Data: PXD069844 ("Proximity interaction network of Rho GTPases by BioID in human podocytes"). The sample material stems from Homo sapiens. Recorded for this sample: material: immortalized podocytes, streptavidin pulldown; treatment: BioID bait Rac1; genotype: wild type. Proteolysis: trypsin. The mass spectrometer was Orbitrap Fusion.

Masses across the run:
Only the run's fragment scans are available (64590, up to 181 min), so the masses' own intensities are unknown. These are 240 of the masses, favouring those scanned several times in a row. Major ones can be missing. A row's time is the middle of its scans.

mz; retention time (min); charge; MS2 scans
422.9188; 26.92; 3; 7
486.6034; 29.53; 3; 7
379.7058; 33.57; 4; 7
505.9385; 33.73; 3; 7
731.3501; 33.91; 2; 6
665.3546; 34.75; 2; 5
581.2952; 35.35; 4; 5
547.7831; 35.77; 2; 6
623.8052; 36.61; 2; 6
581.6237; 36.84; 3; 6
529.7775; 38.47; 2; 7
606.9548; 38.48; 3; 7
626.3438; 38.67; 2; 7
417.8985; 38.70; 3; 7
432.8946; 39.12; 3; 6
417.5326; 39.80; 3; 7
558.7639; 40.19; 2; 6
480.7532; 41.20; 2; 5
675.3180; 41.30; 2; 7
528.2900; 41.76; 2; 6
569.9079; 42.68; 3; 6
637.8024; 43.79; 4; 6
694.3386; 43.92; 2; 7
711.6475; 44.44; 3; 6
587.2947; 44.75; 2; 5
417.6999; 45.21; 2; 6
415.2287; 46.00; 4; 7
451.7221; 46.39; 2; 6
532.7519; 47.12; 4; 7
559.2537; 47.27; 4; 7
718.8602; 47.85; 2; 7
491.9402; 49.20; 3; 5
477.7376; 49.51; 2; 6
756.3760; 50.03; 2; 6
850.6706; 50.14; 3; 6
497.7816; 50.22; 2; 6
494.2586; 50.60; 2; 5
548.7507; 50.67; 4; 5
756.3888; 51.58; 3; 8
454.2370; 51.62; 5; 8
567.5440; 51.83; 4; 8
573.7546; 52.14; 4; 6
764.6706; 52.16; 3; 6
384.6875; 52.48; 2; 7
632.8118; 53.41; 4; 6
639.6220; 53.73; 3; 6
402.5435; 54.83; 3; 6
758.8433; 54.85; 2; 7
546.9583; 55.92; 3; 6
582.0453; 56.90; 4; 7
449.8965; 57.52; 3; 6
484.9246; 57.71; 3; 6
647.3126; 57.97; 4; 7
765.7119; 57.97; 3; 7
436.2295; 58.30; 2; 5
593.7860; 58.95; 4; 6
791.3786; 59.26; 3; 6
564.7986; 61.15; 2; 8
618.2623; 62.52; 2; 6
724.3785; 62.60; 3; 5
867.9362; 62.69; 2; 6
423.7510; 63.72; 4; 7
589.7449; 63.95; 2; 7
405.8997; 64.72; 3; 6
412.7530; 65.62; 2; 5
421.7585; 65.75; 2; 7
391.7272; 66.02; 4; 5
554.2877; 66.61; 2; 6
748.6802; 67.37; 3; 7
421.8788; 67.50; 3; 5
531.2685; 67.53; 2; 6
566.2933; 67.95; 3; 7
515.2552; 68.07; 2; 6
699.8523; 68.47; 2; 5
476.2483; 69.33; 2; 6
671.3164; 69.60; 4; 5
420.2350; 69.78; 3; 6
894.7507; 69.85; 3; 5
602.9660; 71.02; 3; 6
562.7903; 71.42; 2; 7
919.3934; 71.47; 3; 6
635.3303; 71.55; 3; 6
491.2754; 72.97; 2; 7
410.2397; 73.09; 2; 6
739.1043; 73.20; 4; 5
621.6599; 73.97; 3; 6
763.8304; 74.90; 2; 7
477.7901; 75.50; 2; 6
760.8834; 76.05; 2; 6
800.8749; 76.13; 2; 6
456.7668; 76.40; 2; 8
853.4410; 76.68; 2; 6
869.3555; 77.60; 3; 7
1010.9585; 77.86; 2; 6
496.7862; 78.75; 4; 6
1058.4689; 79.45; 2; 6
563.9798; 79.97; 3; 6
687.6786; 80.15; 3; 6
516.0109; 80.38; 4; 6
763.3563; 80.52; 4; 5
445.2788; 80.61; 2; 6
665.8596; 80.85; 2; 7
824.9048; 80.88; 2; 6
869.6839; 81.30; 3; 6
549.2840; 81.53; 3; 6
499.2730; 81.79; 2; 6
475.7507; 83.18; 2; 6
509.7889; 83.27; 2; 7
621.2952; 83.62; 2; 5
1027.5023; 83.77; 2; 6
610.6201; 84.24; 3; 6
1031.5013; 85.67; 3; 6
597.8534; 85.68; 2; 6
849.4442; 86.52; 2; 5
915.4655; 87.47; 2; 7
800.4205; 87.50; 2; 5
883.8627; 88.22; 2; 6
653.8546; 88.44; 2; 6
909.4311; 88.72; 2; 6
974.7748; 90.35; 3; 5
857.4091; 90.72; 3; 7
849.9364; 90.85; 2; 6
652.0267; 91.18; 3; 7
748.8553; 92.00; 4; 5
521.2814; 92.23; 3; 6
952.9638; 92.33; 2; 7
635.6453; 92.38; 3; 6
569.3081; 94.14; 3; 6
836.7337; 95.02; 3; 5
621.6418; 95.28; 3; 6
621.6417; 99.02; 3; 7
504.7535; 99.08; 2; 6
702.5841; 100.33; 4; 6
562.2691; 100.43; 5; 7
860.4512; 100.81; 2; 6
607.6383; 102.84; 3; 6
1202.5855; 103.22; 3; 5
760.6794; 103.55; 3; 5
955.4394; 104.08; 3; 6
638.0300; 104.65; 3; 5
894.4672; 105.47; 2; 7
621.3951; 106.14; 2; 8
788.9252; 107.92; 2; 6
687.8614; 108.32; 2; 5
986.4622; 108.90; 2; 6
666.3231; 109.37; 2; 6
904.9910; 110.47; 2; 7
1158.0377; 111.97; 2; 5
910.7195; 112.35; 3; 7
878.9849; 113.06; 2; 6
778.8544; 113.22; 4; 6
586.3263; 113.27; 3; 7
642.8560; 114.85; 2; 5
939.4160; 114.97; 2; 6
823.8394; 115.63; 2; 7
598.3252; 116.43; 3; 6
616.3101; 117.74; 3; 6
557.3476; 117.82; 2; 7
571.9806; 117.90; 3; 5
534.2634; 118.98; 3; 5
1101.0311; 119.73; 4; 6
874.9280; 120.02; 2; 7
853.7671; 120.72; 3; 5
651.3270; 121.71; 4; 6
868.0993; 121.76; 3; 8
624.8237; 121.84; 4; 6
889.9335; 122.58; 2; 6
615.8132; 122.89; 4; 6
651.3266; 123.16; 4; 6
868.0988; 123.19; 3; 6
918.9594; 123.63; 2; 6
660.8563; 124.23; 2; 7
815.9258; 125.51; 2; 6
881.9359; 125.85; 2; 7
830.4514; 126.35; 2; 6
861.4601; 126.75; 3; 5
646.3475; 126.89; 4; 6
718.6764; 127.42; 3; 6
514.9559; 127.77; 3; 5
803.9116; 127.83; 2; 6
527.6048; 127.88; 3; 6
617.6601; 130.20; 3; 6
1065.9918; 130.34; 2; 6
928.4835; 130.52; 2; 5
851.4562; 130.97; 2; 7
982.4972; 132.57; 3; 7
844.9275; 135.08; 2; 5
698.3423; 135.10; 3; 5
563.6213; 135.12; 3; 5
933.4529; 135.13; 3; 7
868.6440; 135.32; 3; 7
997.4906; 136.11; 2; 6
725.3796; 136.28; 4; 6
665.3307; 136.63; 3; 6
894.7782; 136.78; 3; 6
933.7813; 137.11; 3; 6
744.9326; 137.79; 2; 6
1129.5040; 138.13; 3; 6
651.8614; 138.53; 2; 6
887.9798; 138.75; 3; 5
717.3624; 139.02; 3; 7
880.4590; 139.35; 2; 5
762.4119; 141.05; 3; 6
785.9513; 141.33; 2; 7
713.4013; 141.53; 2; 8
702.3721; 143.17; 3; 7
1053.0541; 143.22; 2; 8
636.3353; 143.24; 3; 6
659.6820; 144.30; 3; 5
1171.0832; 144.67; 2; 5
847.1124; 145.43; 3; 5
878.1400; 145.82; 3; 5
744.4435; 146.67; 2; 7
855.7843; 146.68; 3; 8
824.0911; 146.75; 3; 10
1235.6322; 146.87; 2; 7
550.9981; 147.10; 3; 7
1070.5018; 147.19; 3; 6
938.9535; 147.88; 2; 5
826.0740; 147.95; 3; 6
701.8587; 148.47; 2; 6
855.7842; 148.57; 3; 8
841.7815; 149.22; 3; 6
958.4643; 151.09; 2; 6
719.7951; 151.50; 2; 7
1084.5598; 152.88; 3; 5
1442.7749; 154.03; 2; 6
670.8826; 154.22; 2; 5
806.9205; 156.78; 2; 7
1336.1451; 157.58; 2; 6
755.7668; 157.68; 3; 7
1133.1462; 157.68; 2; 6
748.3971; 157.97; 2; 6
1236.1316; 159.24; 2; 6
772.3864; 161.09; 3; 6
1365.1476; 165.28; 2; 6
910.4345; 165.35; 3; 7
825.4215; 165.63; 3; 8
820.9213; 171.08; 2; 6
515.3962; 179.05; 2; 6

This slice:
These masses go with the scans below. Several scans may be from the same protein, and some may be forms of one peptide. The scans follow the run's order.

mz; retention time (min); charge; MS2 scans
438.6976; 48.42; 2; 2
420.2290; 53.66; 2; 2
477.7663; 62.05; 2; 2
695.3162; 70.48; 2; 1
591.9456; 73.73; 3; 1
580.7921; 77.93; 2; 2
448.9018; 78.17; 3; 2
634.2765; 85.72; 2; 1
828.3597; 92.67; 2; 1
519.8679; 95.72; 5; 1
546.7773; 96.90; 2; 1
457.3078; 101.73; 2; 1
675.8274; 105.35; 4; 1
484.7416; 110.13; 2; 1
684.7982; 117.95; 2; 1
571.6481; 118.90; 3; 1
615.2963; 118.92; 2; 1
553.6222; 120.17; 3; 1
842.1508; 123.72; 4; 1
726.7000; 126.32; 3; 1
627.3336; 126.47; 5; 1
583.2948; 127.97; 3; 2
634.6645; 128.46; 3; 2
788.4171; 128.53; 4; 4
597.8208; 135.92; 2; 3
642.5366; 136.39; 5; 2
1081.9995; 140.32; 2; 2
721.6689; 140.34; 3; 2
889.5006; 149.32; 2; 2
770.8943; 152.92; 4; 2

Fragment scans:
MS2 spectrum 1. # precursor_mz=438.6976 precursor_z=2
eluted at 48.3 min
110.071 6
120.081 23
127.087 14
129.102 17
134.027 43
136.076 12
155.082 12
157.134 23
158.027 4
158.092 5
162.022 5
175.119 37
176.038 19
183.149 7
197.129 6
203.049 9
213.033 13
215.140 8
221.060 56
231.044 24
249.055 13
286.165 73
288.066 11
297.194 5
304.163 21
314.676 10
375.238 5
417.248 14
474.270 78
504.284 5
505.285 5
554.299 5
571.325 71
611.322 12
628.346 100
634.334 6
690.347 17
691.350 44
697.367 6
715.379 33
Call: C(cm)SGPGLER
Confidence in the match: 0.99
Also possible: n/a
Source protein: Filamin-A (FLNA, P21333)
Peak annotations:
- internal GP-CO, 127.087
- a1, 134.027
- internal GP, 155.082
- y1-NH3, 158.092
- y1, 175.119
- a2, 221.060
- b2-H2O, 231.044
- b2, 249.055
- y5 2+, 286.165
- b3-H2O, 288.066
- y2, 304.163
- y6 2+, 314.676
- y3, 417.248
- y4, 474.270
- y5-NH3, 554.299
- y5, 571.325
- y6-NH3, 611.322
- y6, 628.346
- y7-H2O, 697.367
- y7, 715.379

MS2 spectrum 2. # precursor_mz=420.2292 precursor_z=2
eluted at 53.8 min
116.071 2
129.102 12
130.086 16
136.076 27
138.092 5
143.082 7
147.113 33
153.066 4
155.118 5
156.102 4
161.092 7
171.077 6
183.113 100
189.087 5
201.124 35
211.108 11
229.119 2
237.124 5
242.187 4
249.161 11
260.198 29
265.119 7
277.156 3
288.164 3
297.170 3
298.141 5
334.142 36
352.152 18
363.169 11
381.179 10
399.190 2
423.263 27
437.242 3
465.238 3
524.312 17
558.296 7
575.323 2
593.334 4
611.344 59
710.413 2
Call: EVSTYIK
Confidence in the match: 0.99
Also possible: n/a
Source protein: Elongation factor 1-alpha 1 (EEF1A1, P68104) (or a close relative)
Peak annotations:
- y1-H2O, 129.102
- y1-NH3, 130.086
- imm Y, 136.076
- y1, 147.113
- internal ST-CO, 161.092
- internal ST-H2O, 171.077
- internal ST, 189.087
- a2, 201.124
- b2-H2O, 211.108
- b2, 229.119
- internal TY-CO, 237.124
- y2-H2O, 242.187
- internal YI-CO, 249.161
- y2, 260.198
- internal TY, 265.119
- internal YI, 277.156
- y5-H2O 2+, 297.170
- b3-H2O, 298.141
- internal STY-H2O, 334.142
- internal STY, 352.152
- b4-H2O, 399.190
- y3, 423.263
- internal STYI, 465.238
- y4, 524.312
- y5-H2O, 593.334
- y5, 611.344
- y6, 710.413

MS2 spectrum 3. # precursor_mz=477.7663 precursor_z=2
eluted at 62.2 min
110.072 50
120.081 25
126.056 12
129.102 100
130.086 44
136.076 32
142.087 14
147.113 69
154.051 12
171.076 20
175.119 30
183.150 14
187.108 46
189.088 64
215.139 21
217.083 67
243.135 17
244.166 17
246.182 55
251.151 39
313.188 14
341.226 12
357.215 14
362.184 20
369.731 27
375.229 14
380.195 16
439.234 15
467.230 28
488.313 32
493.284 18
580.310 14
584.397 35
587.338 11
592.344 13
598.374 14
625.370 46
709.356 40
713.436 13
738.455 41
Call: SELHLEVK
Confidence in the match: 0.99
Also possible: n/a
Source protein: Protein kinase C and casein kinase substrate in neurons protein 2 (PACSIN2, Q9UNF0)
Peak annotations:
- imm H, 110.072
- y1-H2O, 129.102
- y1-NH3, 130.086
- y1, 147.113
- a2, 189.088
- internal EL-CO, 215.139
- b2, 217.083
- internal EL, 243.135
- y2, 246.182
- internal LH, 251.151
- y5 2+, 313.188
- y3-H2O, 357.215
- internal ELH-H2O, 362.184
- y6 2+, 369.731
- y3, 375.229
- internal ELH, 380.195
- a4, 439.234
- b4, 467.230
- y4, 488.313
- b5, 580.310
- y5, 625.370
- b6, 709.356
- y6, 738.455

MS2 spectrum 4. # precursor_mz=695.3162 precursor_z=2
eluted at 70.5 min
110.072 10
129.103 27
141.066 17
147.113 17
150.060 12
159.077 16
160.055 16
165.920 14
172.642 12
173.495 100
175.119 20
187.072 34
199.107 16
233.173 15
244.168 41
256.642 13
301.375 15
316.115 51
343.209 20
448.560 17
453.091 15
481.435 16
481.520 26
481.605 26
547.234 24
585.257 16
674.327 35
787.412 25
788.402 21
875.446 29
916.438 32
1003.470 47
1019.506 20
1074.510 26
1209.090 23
Call: ADEASELAC(cm)PTPK
Confidence in the match: 0.99
Also possible: n/a
Source protein: Fatty acid synthase (FASN, P49327)
Peak annotations:
- y1-H2O, 129.103
- y1, 147.113
- a2, 159.077
- b2, 187.072
- y2, 244.168
- b3, 316.115
- y6, 674.327
- y7, 787.412
- y8, 916.438
- y9, 1003.470
- y10, 1074.510

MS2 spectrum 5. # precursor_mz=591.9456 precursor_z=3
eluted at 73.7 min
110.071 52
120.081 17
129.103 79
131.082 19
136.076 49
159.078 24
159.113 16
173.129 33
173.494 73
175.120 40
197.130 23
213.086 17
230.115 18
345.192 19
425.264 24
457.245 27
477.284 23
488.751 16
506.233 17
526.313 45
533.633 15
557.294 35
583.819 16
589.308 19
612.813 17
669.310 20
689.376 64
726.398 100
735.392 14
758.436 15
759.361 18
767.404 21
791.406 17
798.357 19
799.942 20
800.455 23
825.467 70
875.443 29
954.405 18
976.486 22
Call: ASVHC(cm)LETGEYTHIR
Confidence in the match: 0.99
Also possible: n/a
Source protein: THO complex subunit 2 (THOC2, Q8NI27)
Peak annotations:
- imm H, 110.071
- a2, 131.082
- imm Y, 136.076
- b2, 159.078
- y1, 175.120
- y5 2+, 345.192
- y3, 425.264
- y8 2+, 488.751
- y12 3+, 506.233
- y4, 526.313
- b6, 669.310
- y5, 689.376
- b7, 798.357
- y7, 875.443
- y8, 976.486

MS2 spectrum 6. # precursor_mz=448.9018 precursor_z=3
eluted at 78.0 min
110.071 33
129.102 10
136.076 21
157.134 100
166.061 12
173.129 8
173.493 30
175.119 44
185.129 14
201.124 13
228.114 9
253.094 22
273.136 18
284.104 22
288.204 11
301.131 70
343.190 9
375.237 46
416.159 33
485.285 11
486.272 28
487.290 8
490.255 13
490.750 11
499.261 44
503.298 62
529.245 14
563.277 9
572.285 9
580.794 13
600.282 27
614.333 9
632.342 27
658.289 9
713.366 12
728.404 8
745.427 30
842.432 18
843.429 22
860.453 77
Call: AIYHDLEQSIR
Confidence in the match: 0.99
Also possible: n/a
Source protein: Protein kinase C and casein kinase substrate in neurons protein 2 (PACSIN2, Q9UNF0)
Peak annotations:
- imm H, 110.071
- imm Y, 136.076
- a2, 157.134
- internal SI-CO, 173.129
- y1, 175.119
- b2, 185.129
- internal SI, 201.124
- internal HD, 253.094
- internal YH-CO, 273.136
- y2, 288.204
- internal YH, 301.131
- y3, 375.237
- internal YHD, 416.159
- y4-H2O, 485.285
- y4-NH3, 486.272
- y8-H2O 2+, 490.255
- y8-NH3 2+, 490.750
- y8 2+, 499.261
- y4, 503.298
- internal IYHD, 529.245
- y9-NH3 2+, 572.285
- y9 2+, 580.794
- b5, 600.282
- y5-H2O, 614.333
- y5, 632.342
- b6, 713.366
- y6-NH3, 728.404
- y6, 745.427
- y7-NH3, 843.429
- y7, 860.453

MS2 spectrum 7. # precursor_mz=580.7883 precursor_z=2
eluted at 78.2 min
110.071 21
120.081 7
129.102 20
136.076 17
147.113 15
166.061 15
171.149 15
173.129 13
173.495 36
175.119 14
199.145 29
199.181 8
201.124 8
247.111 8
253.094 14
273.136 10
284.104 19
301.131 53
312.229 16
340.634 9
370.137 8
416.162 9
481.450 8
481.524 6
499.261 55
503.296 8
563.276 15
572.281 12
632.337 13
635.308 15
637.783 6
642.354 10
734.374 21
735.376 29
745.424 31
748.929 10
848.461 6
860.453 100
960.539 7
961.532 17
Compared with scan 6, the neutral mass is about 184.12 Da lighter. The peaks in common include that scan's y1, y4, y5, y6, y7 and y8 2+. Moved by the same mass: scan 6's b5 to 416.162 (b3 here).
Call: YHDLEQSIR
Confidence in the match: 0.99
Also possible: n/a
Source protein: Protein kinase C and casein kinase substrate in neurons protein 2 (PACSIN2, Q9UNF0)
Peak annotations:
- imm H, 110.071
- imm Y, 136.076
- internal SI-CO, 173.129
- y1, 175.119
- internal SI, 201.124
- internal HD, 253.094
- a2, 273.136
- b2, 301.131
- b3, 416.162
- y8 2+, 499.261
- y4, 503.296
- parent-NH3 2+, 572.281
- y5, 632.337
- y6, 745.424
- y7, 860.453

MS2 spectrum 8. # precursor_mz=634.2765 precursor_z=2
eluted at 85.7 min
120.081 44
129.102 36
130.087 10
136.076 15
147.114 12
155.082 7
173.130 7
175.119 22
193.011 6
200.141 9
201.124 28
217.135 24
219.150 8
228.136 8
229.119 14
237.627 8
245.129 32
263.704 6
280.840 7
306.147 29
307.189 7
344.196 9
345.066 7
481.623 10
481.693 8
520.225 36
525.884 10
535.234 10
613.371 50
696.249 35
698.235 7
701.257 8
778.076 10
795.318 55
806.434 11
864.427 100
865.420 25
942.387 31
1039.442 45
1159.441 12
Call: VEPFVC(cm)AQC(cm)R
Confidence in the match: 0.99
Also possible: n/a
Source protein: Transcriptional repressor p66-beta (GATAD2B, Q8WXI9)
Peak annotations:
- imm F, 120.081
- y1, 175.119
- a2, 201.124
- b2, 229.119
- y8 2+, 520.225
- y4, 535.234
- y5, 696.249
- y6, 795.318
- y7, 942.387
- y8, 1039.442

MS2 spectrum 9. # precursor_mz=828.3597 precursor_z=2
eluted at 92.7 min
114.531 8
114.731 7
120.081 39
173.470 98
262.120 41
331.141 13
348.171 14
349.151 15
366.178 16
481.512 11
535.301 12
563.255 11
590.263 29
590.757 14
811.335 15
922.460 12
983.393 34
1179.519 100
Call: FNSQPVGDC(cm)DFNVR
Confidence in the match: 0.90
Also possible: n/a
Source protein: mRNA-capping enzyme (RNGTT, O60942)
Peak annotations:
- imm F, 120.081
- b2, 262.120
- b3-H2O, 331.141
- b3, 349.151
- y4, 535.301
- y10 2+, 590.263
- y6, 811.335
- y8, 983.393
- y10, 1179.519

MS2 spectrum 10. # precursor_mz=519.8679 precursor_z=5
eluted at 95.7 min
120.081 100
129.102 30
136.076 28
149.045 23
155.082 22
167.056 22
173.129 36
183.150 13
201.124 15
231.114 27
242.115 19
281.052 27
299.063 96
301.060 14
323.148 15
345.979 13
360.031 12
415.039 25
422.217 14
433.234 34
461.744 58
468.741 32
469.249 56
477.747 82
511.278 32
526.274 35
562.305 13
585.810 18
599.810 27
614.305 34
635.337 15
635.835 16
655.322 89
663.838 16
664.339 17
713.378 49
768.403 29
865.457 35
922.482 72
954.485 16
Call: YKGQHVPGSPFQFTVGPLGEGGAHK
Confidence in the match: 0.99
Also possible: n/a
Source protein: Filamin-A (FLNA, P21333)
Peak annotations:
- imm F, 120.081
- y1-H2O, 129.102
- imm Y, 136.076
- internal PG, 155.082
- internal TV-CO, 173.129
- internal TV, 201.124
- internal PGS, 242.115
- internal GQH, 323.148
- internal GQHV, 422.217
- y9 2+, 433.234
- y10 2+, 461.744
- b9-H2O 2+, 468.741
- y5, 469.249
- b9 2+, 477.747
- y11 2+, 511.278
- b10 2+, 526.274
- b11 2+, 599.810
- b5, 614.305
- y13 2+, 635.337
- y13 2+ isotope, 635.835
- y7, 655.322
- b12 2+, 663.838
- b12 2+ isotope, 664.339
- b6, 713.378
- y8, 768.403
- y9, 865.457
- y10, 922.482
- b9, 954.485

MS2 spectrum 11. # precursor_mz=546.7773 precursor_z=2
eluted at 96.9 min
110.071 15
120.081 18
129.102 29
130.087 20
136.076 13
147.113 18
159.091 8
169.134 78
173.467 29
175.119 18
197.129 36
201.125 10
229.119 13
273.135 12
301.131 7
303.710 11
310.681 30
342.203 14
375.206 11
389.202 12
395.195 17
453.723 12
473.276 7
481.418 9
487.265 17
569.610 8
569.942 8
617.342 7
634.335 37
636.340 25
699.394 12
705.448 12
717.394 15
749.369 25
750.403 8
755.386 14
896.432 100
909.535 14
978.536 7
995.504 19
Call: PVFDFGTGPR
Confidence in the match: 0.99
Also possible: n/a
Source protein: Eukaryotic translation initiation factor 2A (EIF2A, Q9BY44)
Peak annotations:
- imm F, 120.081
- a2, 169.134
- y1, 175.119
- b2, 197.129
- y5, 487.265
- y6, 634.335
- y7, 749.369
- y8, 896.432
- y9, 995.504

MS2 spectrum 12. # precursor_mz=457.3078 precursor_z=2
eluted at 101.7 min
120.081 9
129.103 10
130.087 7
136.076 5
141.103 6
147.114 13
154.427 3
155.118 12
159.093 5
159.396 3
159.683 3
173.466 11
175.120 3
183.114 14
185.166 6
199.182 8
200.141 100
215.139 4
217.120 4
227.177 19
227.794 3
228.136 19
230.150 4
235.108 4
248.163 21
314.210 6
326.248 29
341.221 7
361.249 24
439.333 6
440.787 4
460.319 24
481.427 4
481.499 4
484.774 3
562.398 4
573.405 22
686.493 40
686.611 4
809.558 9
Call: NILIVLTK
Confidence in the match: 0.99
Also possible: n/a
Source protein: THO complex subunit 2 (THOC2, Q8NI27)
Peak annotations:
- y1-H2O, 129.103
- y1-NH3, 130.087
- y1, 147.114
- internal IL-CO, 199.182
- a2, 200.141
- internal LT, 215.139
- internal IL, 227.177
- b2, 228.136
- y2-H2O, 230.150
- y2, 248.163
- internal VLT, 314.210
- internal LIV, 326.248
- b3, 341.221
- y3, 361.249
- internal ILIV, 439.333
- y4, 460.319
- y5, 573.405
- y6, 686.493

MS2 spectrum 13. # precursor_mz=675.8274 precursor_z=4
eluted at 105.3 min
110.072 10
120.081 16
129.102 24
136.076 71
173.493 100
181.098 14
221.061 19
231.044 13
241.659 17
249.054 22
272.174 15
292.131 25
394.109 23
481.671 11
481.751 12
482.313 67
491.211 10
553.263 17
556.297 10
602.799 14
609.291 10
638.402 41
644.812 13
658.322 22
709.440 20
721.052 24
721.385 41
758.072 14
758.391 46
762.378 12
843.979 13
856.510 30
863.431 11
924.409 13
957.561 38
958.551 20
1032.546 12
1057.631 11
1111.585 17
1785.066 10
Call: C(cm)SYQPTM(ox)EGVHTVHVTFAGVPIPR
Confidence in the match: 0.90
Also possible: n/a
Source protein: Filamin-A (FLNA, P21333)
Peak annotations:
- imm H, 110.072
- imm F, 120.081
- imm Y, 136.076
- a2, 221.061
- b2-H2O, 231.044
- y4 2+, 241.659
- b2, 249.054
- y2, 272.174
- internal YQ, 292.131
- b3-H2O, 394.109
- y4, 482.313
- y6, 638.402
- y7, 709.440
- y20 3+, 721.052
- y20 3+ isotope, 721.385
- y16 2+, 843.979
- y8, 856.510
- y9, 957.561
- y19 2+, 1032.546

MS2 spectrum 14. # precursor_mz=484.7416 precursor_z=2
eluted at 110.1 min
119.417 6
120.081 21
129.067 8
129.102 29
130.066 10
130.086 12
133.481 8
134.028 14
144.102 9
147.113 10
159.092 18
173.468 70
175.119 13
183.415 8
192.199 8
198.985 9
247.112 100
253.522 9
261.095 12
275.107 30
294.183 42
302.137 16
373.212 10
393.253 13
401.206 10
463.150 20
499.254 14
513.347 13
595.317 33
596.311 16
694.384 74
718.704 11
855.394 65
Call: LC(cm)VSDVFK
Confidence in the match: 0.99
Also possible: n/a
Source protein: HBS1-like protein (HBS1L, Q9Y450)
Peak annotations:
- imm F, 120.081
- y1-H2O, 129.102
- y1-NH3, 130.086
- y1, 147.113
- a2, 247.112
- b2, 275.107
- y2, 294.183
- internal VSD, 302.137
- y3, 393.253
- internal VSDV, 401.206
- internal C(cm)VSD, 463.150
- y5, 595.317
- y6, 694.384
- y7, 855.394

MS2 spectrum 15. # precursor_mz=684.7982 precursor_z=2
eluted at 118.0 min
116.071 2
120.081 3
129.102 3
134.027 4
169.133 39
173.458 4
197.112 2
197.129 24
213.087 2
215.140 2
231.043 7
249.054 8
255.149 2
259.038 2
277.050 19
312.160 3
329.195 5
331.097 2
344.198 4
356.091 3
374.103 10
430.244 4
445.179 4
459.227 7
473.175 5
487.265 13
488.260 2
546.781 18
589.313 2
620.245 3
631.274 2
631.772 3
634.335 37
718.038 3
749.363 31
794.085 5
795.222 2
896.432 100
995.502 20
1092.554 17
Against scan 11, the neutral mass is about 276.04 Da heavier. Recurring here: that scan's y5, y6, y7, y8 and y9. Moved by the same mass: scan 11's b2 to 473.175 (b4 here).
Call: C(cm)DPVFDFGTGPR
Confidence in the match: 0.99
Also possible: n/a
Source protein: Eukaryotic translation initiation factor 2A (EIF2A, Q9BY44)
Peak annotations:
- imm F, 120.081
- a1, 134.027
- internal PV-CO, 169.133
- internal PV, 197.129
- internal DP, 213.087
- a2, 249.054
- y2-NH3, 255.149
- b2-H2O, 259.038
- b2, 277.050
- internal DPV, 312.160
- y3, 329.195
- internal PVF, 344.198
- b3-H2O, 356.091
- b3, 374.103
- y4, 430.244
- a4, 445.179
- internal DPVF, 459.227
- b4, 473.175
- y5, 487.265
- y10 2+, 546.781
- b5, 620.245
- y6, 634.335
- y7, 749.363
- y8, 896.432
- y9, 995.502
- y10, 1092.554

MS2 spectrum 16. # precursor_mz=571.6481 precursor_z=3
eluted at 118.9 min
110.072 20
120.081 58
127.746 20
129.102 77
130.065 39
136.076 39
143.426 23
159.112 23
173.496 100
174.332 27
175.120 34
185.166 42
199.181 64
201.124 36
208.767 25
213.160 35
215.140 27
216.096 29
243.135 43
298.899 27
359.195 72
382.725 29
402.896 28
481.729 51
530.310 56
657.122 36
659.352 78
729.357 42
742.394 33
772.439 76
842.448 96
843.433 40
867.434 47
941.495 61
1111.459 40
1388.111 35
Call: SNRLEELVLENAGLR
Confidence in the match: 0.90
Also possible: n/a
Source protein: F-actin-uncapping protein LRRC16A (CARMIL1, Q5VZK9)
Peak annotations:
- y1, 175.120
- y5, 530.310
- y6, 659.352
- b6, 729.357
- y7, 772.439
- b7, 842.448

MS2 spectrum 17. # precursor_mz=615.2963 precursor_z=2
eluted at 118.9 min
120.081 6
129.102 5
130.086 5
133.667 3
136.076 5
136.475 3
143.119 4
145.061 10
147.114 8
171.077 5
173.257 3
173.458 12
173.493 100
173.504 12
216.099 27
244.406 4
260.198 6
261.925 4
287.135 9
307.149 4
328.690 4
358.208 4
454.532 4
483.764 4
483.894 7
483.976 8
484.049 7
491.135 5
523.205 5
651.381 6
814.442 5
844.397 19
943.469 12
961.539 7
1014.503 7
Call: SGAAVC(cm)EFFLK
Confidence in the match: 0.99
Also possible: n/a
Source protein: Cleavage and polyadenylation specificity factor subunit 4 (CPSF4, O95639)
Peak annotations:
- imm F, 120.081
- y1-H2O, 129.102
- y1-NH3, 130.086
- b2, 145.061
- y1, 147.114
- b3, 216.099
- y2, 260.198
- b4, 287.135
- y6, 844.397
- y7, 943.469
- y8, 1014.503

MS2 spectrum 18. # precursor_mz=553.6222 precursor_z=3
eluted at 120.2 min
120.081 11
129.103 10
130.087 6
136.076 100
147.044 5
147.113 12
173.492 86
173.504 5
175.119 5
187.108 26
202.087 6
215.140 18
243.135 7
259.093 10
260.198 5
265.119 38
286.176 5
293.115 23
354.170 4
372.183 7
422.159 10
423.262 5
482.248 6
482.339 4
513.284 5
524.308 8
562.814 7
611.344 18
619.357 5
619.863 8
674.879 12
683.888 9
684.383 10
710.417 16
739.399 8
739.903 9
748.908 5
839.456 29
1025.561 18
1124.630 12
Compared with scan 2, this peptide measures about 819.40 Da heavier. Recurring here: scan 2's y1, y2, y3, y4, y5 and y6.
Call: YEEIVK(cm)EVSTYIK
Confidence in the match: 0.75
Also possible: n/a
Source protein: Elongation factor 1-alpha 1 (EEF1A1, P68104) (or a close relative), if the peptide is right
Peak annotations:
- y1-H2O, 129.103
- y1-NH3, 130.087
- imm Y, 136.076
- y1, 147.113
- internal VS, 187.108
- internal EI-CO, 215.140
- internal EI, 243.135
- internal EE, 259.093
- y2, 260.198
- a2, 265.119
- internal VK(cm), 286.176
- b2, 293.115
- b3, 422.159
- y3, 423.262
- y8 2+, 513.284
- y4, 524.308
- y9 2+, 562.814
- y5, 611.344
- y10 2+, 619.357
- y10 2+ isotope, 619.863
- y11-H2O 2+, 674.879
- y11 2+, 683.888
- y6, 710.417
- y12-H2O 2+, 739.399
- y12-NH3 2+, 739.903
- y7, 839.456
- y8, 1025.561
- y9, 1124.630

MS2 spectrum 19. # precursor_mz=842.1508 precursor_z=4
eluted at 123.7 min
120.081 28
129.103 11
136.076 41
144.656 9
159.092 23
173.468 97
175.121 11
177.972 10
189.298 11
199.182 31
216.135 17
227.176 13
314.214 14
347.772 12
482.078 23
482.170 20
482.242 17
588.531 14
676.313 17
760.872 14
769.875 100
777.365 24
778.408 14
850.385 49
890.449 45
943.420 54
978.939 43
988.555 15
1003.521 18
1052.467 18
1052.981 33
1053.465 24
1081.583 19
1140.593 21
Call: LISKPVASDSTYFAWC(cm)PDGEHILTATC(cm)APR
Confidence in the match: 0.90
Also possible: n/a
Source protein: Eukaryotic translation initiation factor 2A (EIF2A, Q9BY44)
Peak annotations:
- imm F, 120.081
- imm Y, 136.076
- imm W, 159.092
- y1, 175.121
- a2, 199.182
- internal SK, 216.135
- b2, 227.176
- b3, 314.214
- y6, 676.313
- y14-H2O 2+, 760.872
- y14 2+, 769.875
- y7, 777.365
- y15 2+, 850.385
- y8, 890.449
- y16 2+, 943.420
- y17 2+, 978.939
- y9, 1003.521
- y18 2+, 1052.467
- b11-H2O, 1081.583
- y10, 1140.593

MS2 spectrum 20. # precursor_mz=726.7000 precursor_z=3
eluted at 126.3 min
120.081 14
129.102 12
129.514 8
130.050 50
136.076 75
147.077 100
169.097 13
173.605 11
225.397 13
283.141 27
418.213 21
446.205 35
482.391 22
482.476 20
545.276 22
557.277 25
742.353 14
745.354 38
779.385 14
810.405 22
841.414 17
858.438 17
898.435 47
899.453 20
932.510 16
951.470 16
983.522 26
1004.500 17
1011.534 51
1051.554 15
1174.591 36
Call: GRLDN(deam)GQVGLYPANYVEAIQ
Confidence in the match: 0.85
Also possible: n/a
Source protein: Protein kinase C and casein kinase substrate in neurons protein 2 (PACSIN2, Q9UNF0)
Peak annotations:
- y1-NH3, 130.050
- imm Y, 136.076
- y1, 147.077
- internal PA, 169.097
- internal PAN, 283.141
- internal YPAN, 446.205
- internal PANYV, 545.276
- b5, 557.277
- b7, 742.353
- b15 2+, 810.405
- b8, 841.414
- b9, 898.435
- b18-NH3 2+, 951.470
- y9, 1004.500
- b10, 1011.534
- b11, 1174.591

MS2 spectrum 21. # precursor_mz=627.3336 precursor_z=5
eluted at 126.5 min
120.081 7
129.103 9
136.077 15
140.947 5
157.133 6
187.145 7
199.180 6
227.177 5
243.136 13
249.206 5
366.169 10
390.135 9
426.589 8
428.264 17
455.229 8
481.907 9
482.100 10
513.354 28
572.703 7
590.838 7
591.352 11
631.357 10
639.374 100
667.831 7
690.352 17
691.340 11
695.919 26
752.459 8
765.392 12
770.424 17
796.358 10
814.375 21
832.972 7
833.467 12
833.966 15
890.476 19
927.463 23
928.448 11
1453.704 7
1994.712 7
Call: KDGNASGTT(-h2o)LLEALDC(cm)ILPPTRPTDKPLR
Confidence in the match: 0.10
Also possible: KD(-h2o)GNASGTTLLEALDC(cm)ILPPTRPTDKPLR 0.10; KDGNASGT(-h2o)TLLEALDC(cm)ILPPTRPTDKPLR 0.05; KDGNAS(-h2o)GTTLLEALDC(cm)ILPPTRPTDKPLR 0.05
The site of the modification is ambiguous.
Source protein: Elongation factor 1-alpha 1 (EEF1A1, P68104) (or a close relative), if the peptide is right
Peak annotations for the first candidate:
- internal LL-CO, 199.180
- internal LL, 227.177
- internal LE, 243.136
- b8 2+, 366.169
- internal LDC(cm), 390.135
- y11 3+, 426.589
- b10-H2O 2+, 455.229
- y4, 513.354
- y10 2+, 590.838
- y11 2+, 639.374
- y12 2+, 695.919
- y13 2+, 752.459
- b9-H2O, 796.358
- b9, 814.375
- y14 2+, 832.972
- y14 2+ isotope, 833.467
- y14 2+ 2nd isotope, 833.966
- y15 2+, 890.476
- b10, 927.463
- b18 2+, 928.448

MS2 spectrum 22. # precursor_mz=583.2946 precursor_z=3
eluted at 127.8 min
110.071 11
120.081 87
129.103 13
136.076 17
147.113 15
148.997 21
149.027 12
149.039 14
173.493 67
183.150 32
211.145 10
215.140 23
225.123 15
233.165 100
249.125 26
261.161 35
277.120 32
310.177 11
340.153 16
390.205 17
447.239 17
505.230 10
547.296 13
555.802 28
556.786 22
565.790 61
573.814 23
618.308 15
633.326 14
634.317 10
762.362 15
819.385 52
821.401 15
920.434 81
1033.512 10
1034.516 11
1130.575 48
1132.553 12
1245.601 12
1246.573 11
Call: LFELDPLTGEWHYK
Confidence in the match: 0.99
Also possible: n/a
Source protein: Oxysterol-binding protein-related protein 8 (OSBPL8, Q9BZF1)
Peak annotations:
- imm H, 110.071
- imm F, 120.081
- y1-H2O, 129.103
- imm Y, 136.076
- y1, 147.113
- internal PL-CO, 183.150
- internal PL, 211.145
- internal LT, 215.140
- a2, 233.165
- internal FE-CO, 249.125
- b2, 261.161
- internal FE, 277.120
- y2, 310.177
- b3, 390.205
- y3, 447.239
- internal FELD, 505.230
- y9-H2O 2+, 556.786
- y9 2+, 565.790
- b5, 618.308
- y4, 633.326
- y5, 762.362
- y6, 819.385
- y7, 920.434
- y8, 1033.512
- y8 isotope, 1034.516
- y9, 1130.575
- y10, 1245.601

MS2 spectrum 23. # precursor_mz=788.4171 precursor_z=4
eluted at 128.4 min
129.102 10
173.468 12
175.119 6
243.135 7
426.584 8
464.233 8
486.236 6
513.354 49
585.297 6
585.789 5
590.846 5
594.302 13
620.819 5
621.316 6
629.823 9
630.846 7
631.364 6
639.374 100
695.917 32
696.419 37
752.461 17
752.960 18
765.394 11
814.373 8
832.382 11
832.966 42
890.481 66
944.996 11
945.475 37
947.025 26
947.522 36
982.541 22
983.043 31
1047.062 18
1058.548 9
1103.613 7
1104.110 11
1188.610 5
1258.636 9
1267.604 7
Call: KDGNASGTTLLEALDC(cm)ILPPTRPTDKPLR
Confidence in the match: 0.99
Also possible: n/a
Source protein: Elongation factor 1-alpha 1 (EEF1A1, P68104) (or a close relative)
Peak annotations:
- y1, 175.119
- internal LE, 243.135
- y11 3+, 426.584
- b10-H2O 2+, 464.233
- b5, 486.236
- y4, 513.354
- b12-H2O 2+, 585.297
- b12-NH3 2+, 585.789
- y10 2+, 590.846
- b12 2+, 594.302
- b13-H2O 2+, 620.819
- b13-NH3 2+, 621.316
- b13 2+, 629.823
- y11 2+, 639.374
- y12 2+, 695.917
- y12 2+ isotope, 696.419
- y13 2+, 752.461
- y13 2+ isotope, 752.960
- b9-H2O, 814.373
- b9, 832.382
- y14 2+, 832.966
- y15 2+, 890.481
- b10, 945.475
- y16 2+, 947.025
- y16 2+ isotope, 947.522
- y17 2+, 982.541
- y17 2+ isotope, 983.043
- y18 2+, 1047.062
- b11, 1058.548
- y19 2+, 1103.613
- y19 2+ isotope, 1104.110
- b13, 1258.636

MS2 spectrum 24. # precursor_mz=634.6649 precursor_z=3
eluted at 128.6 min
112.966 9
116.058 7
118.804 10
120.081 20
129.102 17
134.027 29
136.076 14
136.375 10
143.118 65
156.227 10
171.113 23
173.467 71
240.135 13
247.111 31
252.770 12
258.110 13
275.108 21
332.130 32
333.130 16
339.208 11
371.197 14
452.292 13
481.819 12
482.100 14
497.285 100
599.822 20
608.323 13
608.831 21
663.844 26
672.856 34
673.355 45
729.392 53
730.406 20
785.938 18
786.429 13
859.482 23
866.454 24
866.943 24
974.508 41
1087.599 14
Call: GLC(cm)LLEQIDSFKPPQR
Confidence in the match: 0.99
Also possible: n/a
Source protein: HBS1-like protein (HBS1L, Q9Y450)
Peak annotations:
- imm F, 120.081
- a2, 143.118
- b2, 171.113
- internal LC(cm)-CO, 247.111
- internal EQ, 258.110
- internal LC(cm), 275.108
- b3, 332.130
- internal LEQ, 371.197
- y4, 497.285
- y10-NH3 2+, 599.822
- y10 2+, 608.323
- y11-H2O 2+, 663.844
- y11 2+, 672.856
- y11 2+ isotope, 673.355
- y12 2+, 729.392
- y13 2+, 785.938
- y7, 859.482
- y14 2+, 866.454
- y8, 974.508
- y9, 1087.599

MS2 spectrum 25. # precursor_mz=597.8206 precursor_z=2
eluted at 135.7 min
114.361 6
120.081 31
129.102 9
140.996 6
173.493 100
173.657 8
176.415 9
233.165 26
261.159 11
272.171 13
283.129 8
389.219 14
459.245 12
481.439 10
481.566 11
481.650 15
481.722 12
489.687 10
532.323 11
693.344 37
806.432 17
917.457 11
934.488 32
Call: FLQLC(cm)IFPR
Confidence in the match: 0.99
Also possible: n/a
Source protein: THO complex subunit 2 (THOC2, Q8NI27)
Peak annotations:
- imm F, 120.081
- a2, 233.165
- b2, 261.159
- y2, 272.171
- b3, 389.219
- y4, 532.323
- y5, 693.344
- y6, 806.432
- y7-NH3, 917.457
- y7, 934.488

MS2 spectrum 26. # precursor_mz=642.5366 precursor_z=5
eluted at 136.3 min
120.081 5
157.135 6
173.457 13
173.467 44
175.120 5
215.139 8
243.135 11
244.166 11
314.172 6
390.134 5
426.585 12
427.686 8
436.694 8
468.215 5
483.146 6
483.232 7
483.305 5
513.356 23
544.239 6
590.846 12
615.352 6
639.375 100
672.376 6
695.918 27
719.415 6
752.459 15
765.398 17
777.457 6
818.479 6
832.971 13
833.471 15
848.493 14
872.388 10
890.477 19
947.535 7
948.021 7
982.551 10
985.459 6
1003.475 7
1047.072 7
Call: K(cm)DGNASGTTLLEALDC(cm)ILPPTRPTDKPLR
Confidence in the match: 0.35
Also possible: n/a
Source protein: Elongation factor 1-alpha 1 (EEF1A1, P68104) (or a close relative), if the peptide is right
Peak annotations:
- y1, 175.120
- internal TL, 215.139
- internal LE, 243.135
- internal LEA, 314.172
- internal LDC(cm), 390.134
- y11 3+, 426.585
- b9-H2O 2+, 436.694
- y4, 513.356
- b5, 544.239
- y10 2+, 590.846
- y11 2+, 639.375
- y12 2+, 695.918
- y13 2+, 752.459
- y14 2+, 832.971
- y14 2+ isotope, 833.471
- b9-H2O, 872.388
- y15 2+, 890.477
- y17 2+, 982.551
- b10-H2O, 985.459
- b10, 1003.475
- y18 2+, 1047.072

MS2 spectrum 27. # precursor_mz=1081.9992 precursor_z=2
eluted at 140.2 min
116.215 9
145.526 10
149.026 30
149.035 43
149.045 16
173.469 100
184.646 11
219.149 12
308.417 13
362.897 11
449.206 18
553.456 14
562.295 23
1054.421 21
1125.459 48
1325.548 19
Call: VFSDIIYTVASC(cm)TENEASR
Confidence in the match: 0.90
Also possible: n/a
Source protein: THO complex subunit 2 (THOC2, Q8NI27)
Peak annotations:
- a2, 219.149
- b4, 449.206
- b5, 562.295
- y9, 1054.421
- y10, 1125.459

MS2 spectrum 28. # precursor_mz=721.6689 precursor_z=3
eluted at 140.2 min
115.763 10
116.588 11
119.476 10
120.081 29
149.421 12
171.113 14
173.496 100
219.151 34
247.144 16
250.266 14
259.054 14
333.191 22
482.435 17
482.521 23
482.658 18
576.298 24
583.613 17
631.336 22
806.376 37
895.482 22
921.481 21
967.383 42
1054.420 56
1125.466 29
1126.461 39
Call: VFSDIIYTVASC(cm)TENEASR
Confidence in the match: 0.90
Also possible: n/a
Source protein: THO complex subunit 2 (THOC2, Q8NI27)
Peak annotations:
- imm F, 120.081
- internal VA, 171.113
- a2, 219.151
- b2, 247.144
- y3, 333.191
- y7, 806.376
- b8-H2O, 921.481
- y8, 967.383
- y9, 1054.420
- y10, 1125.466
- y10 isotope, 1126.461

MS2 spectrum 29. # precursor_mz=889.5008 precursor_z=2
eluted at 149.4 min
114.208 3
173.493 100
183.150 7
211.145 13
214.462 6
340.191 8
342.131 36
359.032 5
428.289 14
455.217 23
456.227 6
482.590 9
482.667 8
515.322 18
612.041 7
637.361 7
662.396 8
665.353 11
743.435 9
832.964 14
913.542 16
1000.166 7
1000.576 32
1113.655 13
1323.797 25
Call: LPEDPLLSGLLDSPALK
Confidence in the match: 0.99
Also possible: n/a
Source protein: Fatty acid synthase (FASN, P49327)
Peak annotations:
- a2, 183.150
- b2, 211.145
- b3, 340.191
- internal PED, 342.131
- y4, 428.289
- b4, 455.217
- y5, 515.322
- a6, 637.361
- y13 2+, 662.396
- b6, 665.353
- y7, 743.435
- y16 2+, 832.964
- y9, 913.542
- y10, 1000.576
- y11, 1113.655
- y13, 1323.797

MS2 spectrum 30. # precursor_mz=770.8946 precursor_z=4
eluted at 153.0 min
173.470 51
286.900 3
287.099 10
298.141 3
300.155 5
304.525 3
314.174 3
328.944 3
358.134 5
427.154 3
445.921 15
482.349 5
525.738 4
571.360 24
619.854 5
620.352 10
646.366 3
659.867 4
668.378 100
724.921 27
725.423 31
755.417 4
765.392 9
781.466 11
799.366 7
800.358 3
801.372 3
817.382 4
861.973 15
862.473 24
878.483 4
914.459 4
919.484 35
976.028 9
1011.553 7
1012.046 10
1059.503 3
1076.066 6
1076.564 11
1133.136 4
Call: DGNASGTTLLEALDC(cm)ILPPTRPTDK(cm)PLR
Confidence in the match: 0.35
Also possible: n/a
Source protein: Elongation factor 1-alpha 1 (EEF1A1, P68104) (or a close relative), if the peptide is right
Peak annotations:
- b3, 287.099
- internal LEA, 314.174
- b4, 358.134
- b5-H2O, 427.154
- y11 3+, 445.921
- y4, 571.360
- y10 2+, 619.854
- y11-NH3 2+, 659.867
- y11 2+, 668.378
- y12 2+, 724.921
- y12 2+ isotope, 725.423
- y19 3+, 755.417
- y13 2+, 781.466
- b9-H2O, 799.366
- b9-NH3, 800.358
- b9, 817.382
- y14 2+, 861.973
- y14 2+ isotope, 862.473
- y15 2+, 919.484
- y16 2+, 976.028
- y17 2+, 1011.553
- y17 2+ isotope, 1012.046
- b11, 1059.503
- y18 2+, 1076.066
- y18 2+ isotope, 1076.564

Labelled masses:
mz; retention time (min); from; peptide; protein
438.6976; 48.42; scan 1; C(cm)SGPGLER; FLNA
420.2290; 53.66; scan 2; EVSTYIK; EEF1A1 (or a close relative)
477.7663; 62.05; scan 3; SELHLEVK; PACSIN2
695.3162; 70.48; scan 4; ADEASELAC(cm)PTPK; FASN
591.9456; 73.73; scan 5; ASVHC(cm)LETGEYTHIR; THOC2
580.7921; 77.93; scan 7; YHDLEQSIR; PACSIN2
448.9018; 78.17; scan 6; AIYHDLEQSIR; PACSIN2
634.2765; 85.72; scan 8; VEPFVC(cm)AQC(cm)R; GATAD2B
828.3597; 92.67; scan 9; FNSQPVGDC(cm)DFNVR; RNGTT
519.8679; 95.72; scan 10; YKGQHVPGSPFQFTVGPLGEGGAHK; FLNA
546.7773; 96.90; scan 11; PVFDFGTGPR; EIF2A
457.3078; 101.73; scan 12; NILIVLTK; THOC2
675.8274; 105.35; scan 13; C(cm)SYQPTM(ox)EGVHTVHVTFAGVPIPR; FLNA
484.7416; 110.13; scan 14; LC(cm)VSDVFK; HBS1L
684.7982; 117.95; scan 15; C(cm)DPVFDFGTGPR; EIF2A
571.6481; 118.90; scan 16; SNRLEELVLENAGLR; CARMIL1
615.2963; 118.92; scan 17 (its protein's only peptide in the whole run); SGAAVC(cm)EFFLK; CPSF4 (rests on one peptide)
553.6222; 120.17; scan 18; YEEIVK(cm)EVSTYIK (uncertain); EEF1A1 (or a close relative), if the peptide is right
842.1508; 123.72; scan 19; LISKPVASDSTYFAWC(cm)PDGEHILTATC(cm)APR; EIF2A
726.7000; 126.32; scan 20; GRLDN(deam)GQVGLYPANYVEAIQ; PACSIN2
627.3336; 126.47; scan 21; KDGNASGTT(-h2o)LLEALDC(cm)ILPPTRPTDKPLR (only a guess); EEF1A1 (or a close relative), if the peptide is right
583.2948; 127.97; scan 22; LFELDPLTGEWHYK; OSBPL8
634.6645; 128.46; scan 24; GLC(cm)LLEQIDSFKPPQR; HBS1L
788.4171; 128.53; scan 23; KDGNASGTTLLEALDC(cm)ILPPTRPTDKPLR; EEF1A1 (or a close relative)
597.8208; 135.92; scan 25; FLQLC(cm)IFPR; THOC2
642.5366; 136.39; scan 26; K(cm)DGNASGTTLLEALDC(cm)ILPPTRPTDKPLR (only a guess); EEF1A1 (or a close relative), if the peptide is right
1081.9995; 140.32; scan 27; VFSDIIYTVASC(cm)TENEASR; THOC2
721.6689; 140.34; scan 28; VFSDIIYTVASC(cm)TENEASR; THOC2
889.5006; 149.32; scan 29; LPEDPLLSGLLDSPALK; FASN
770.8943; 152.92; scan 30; DGNASGTTLLEALDC(cm)ILPPTRPTDK(cm)PLR (only a guess); EEF1A1 (or a close relative), if the peptide is right

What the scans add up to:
- Scans 1, 10 and 13: 3 peptides of Filamin-A (FLNA, P21333). These scans cover residues 444-467, 1165-1172 and 2216-2240 of its 2647 residues.
- Scans 2 and 23: 2 peptides of Elongation factor 1-alpha 1 (EEF1A1, P68104). These scans cover residues 173-179 and 219-247 of its 462 residues. Each could also come from a close relative. Scans 18, 21, 26 and 30 may belong here too.
- Scans 3, 6, 7 and 20: 4 peptides of Protein kinase C and casein kinase substrate in neurons protein 2 (PACSIN2, Q9UNF0). These scans cover residues 94-101, 265-275 and 467-486 of its 486 residues.
- Scans 4 and 29: 2 peptides of Fatty acid synthase (FASN, P49327). These scans cover residues 1209-1225 and 2194-2206 of its 2511 residues.
- Scans 5, 12, 25, 27 and 28: 4 peptides of THO complex subunit 2 (THOC2, Q8NI27). These scans cover residues 977-985, 1020-1038 and 1107-1129 of its 1593 residues.
- Scans 11, 15 and 19: 3 peptides of Eukaryotic translation initiation factor 2A (EIF2A, Q9BY44). These scans cover residues 306-317 and 351-380 of its 585 residues.
- Scans 14 and 24: 2 peptides of HBS1-like protein (HBS1L, Q9Y450). These scans cover residues 467-482 and 490-497 of its 684 residues.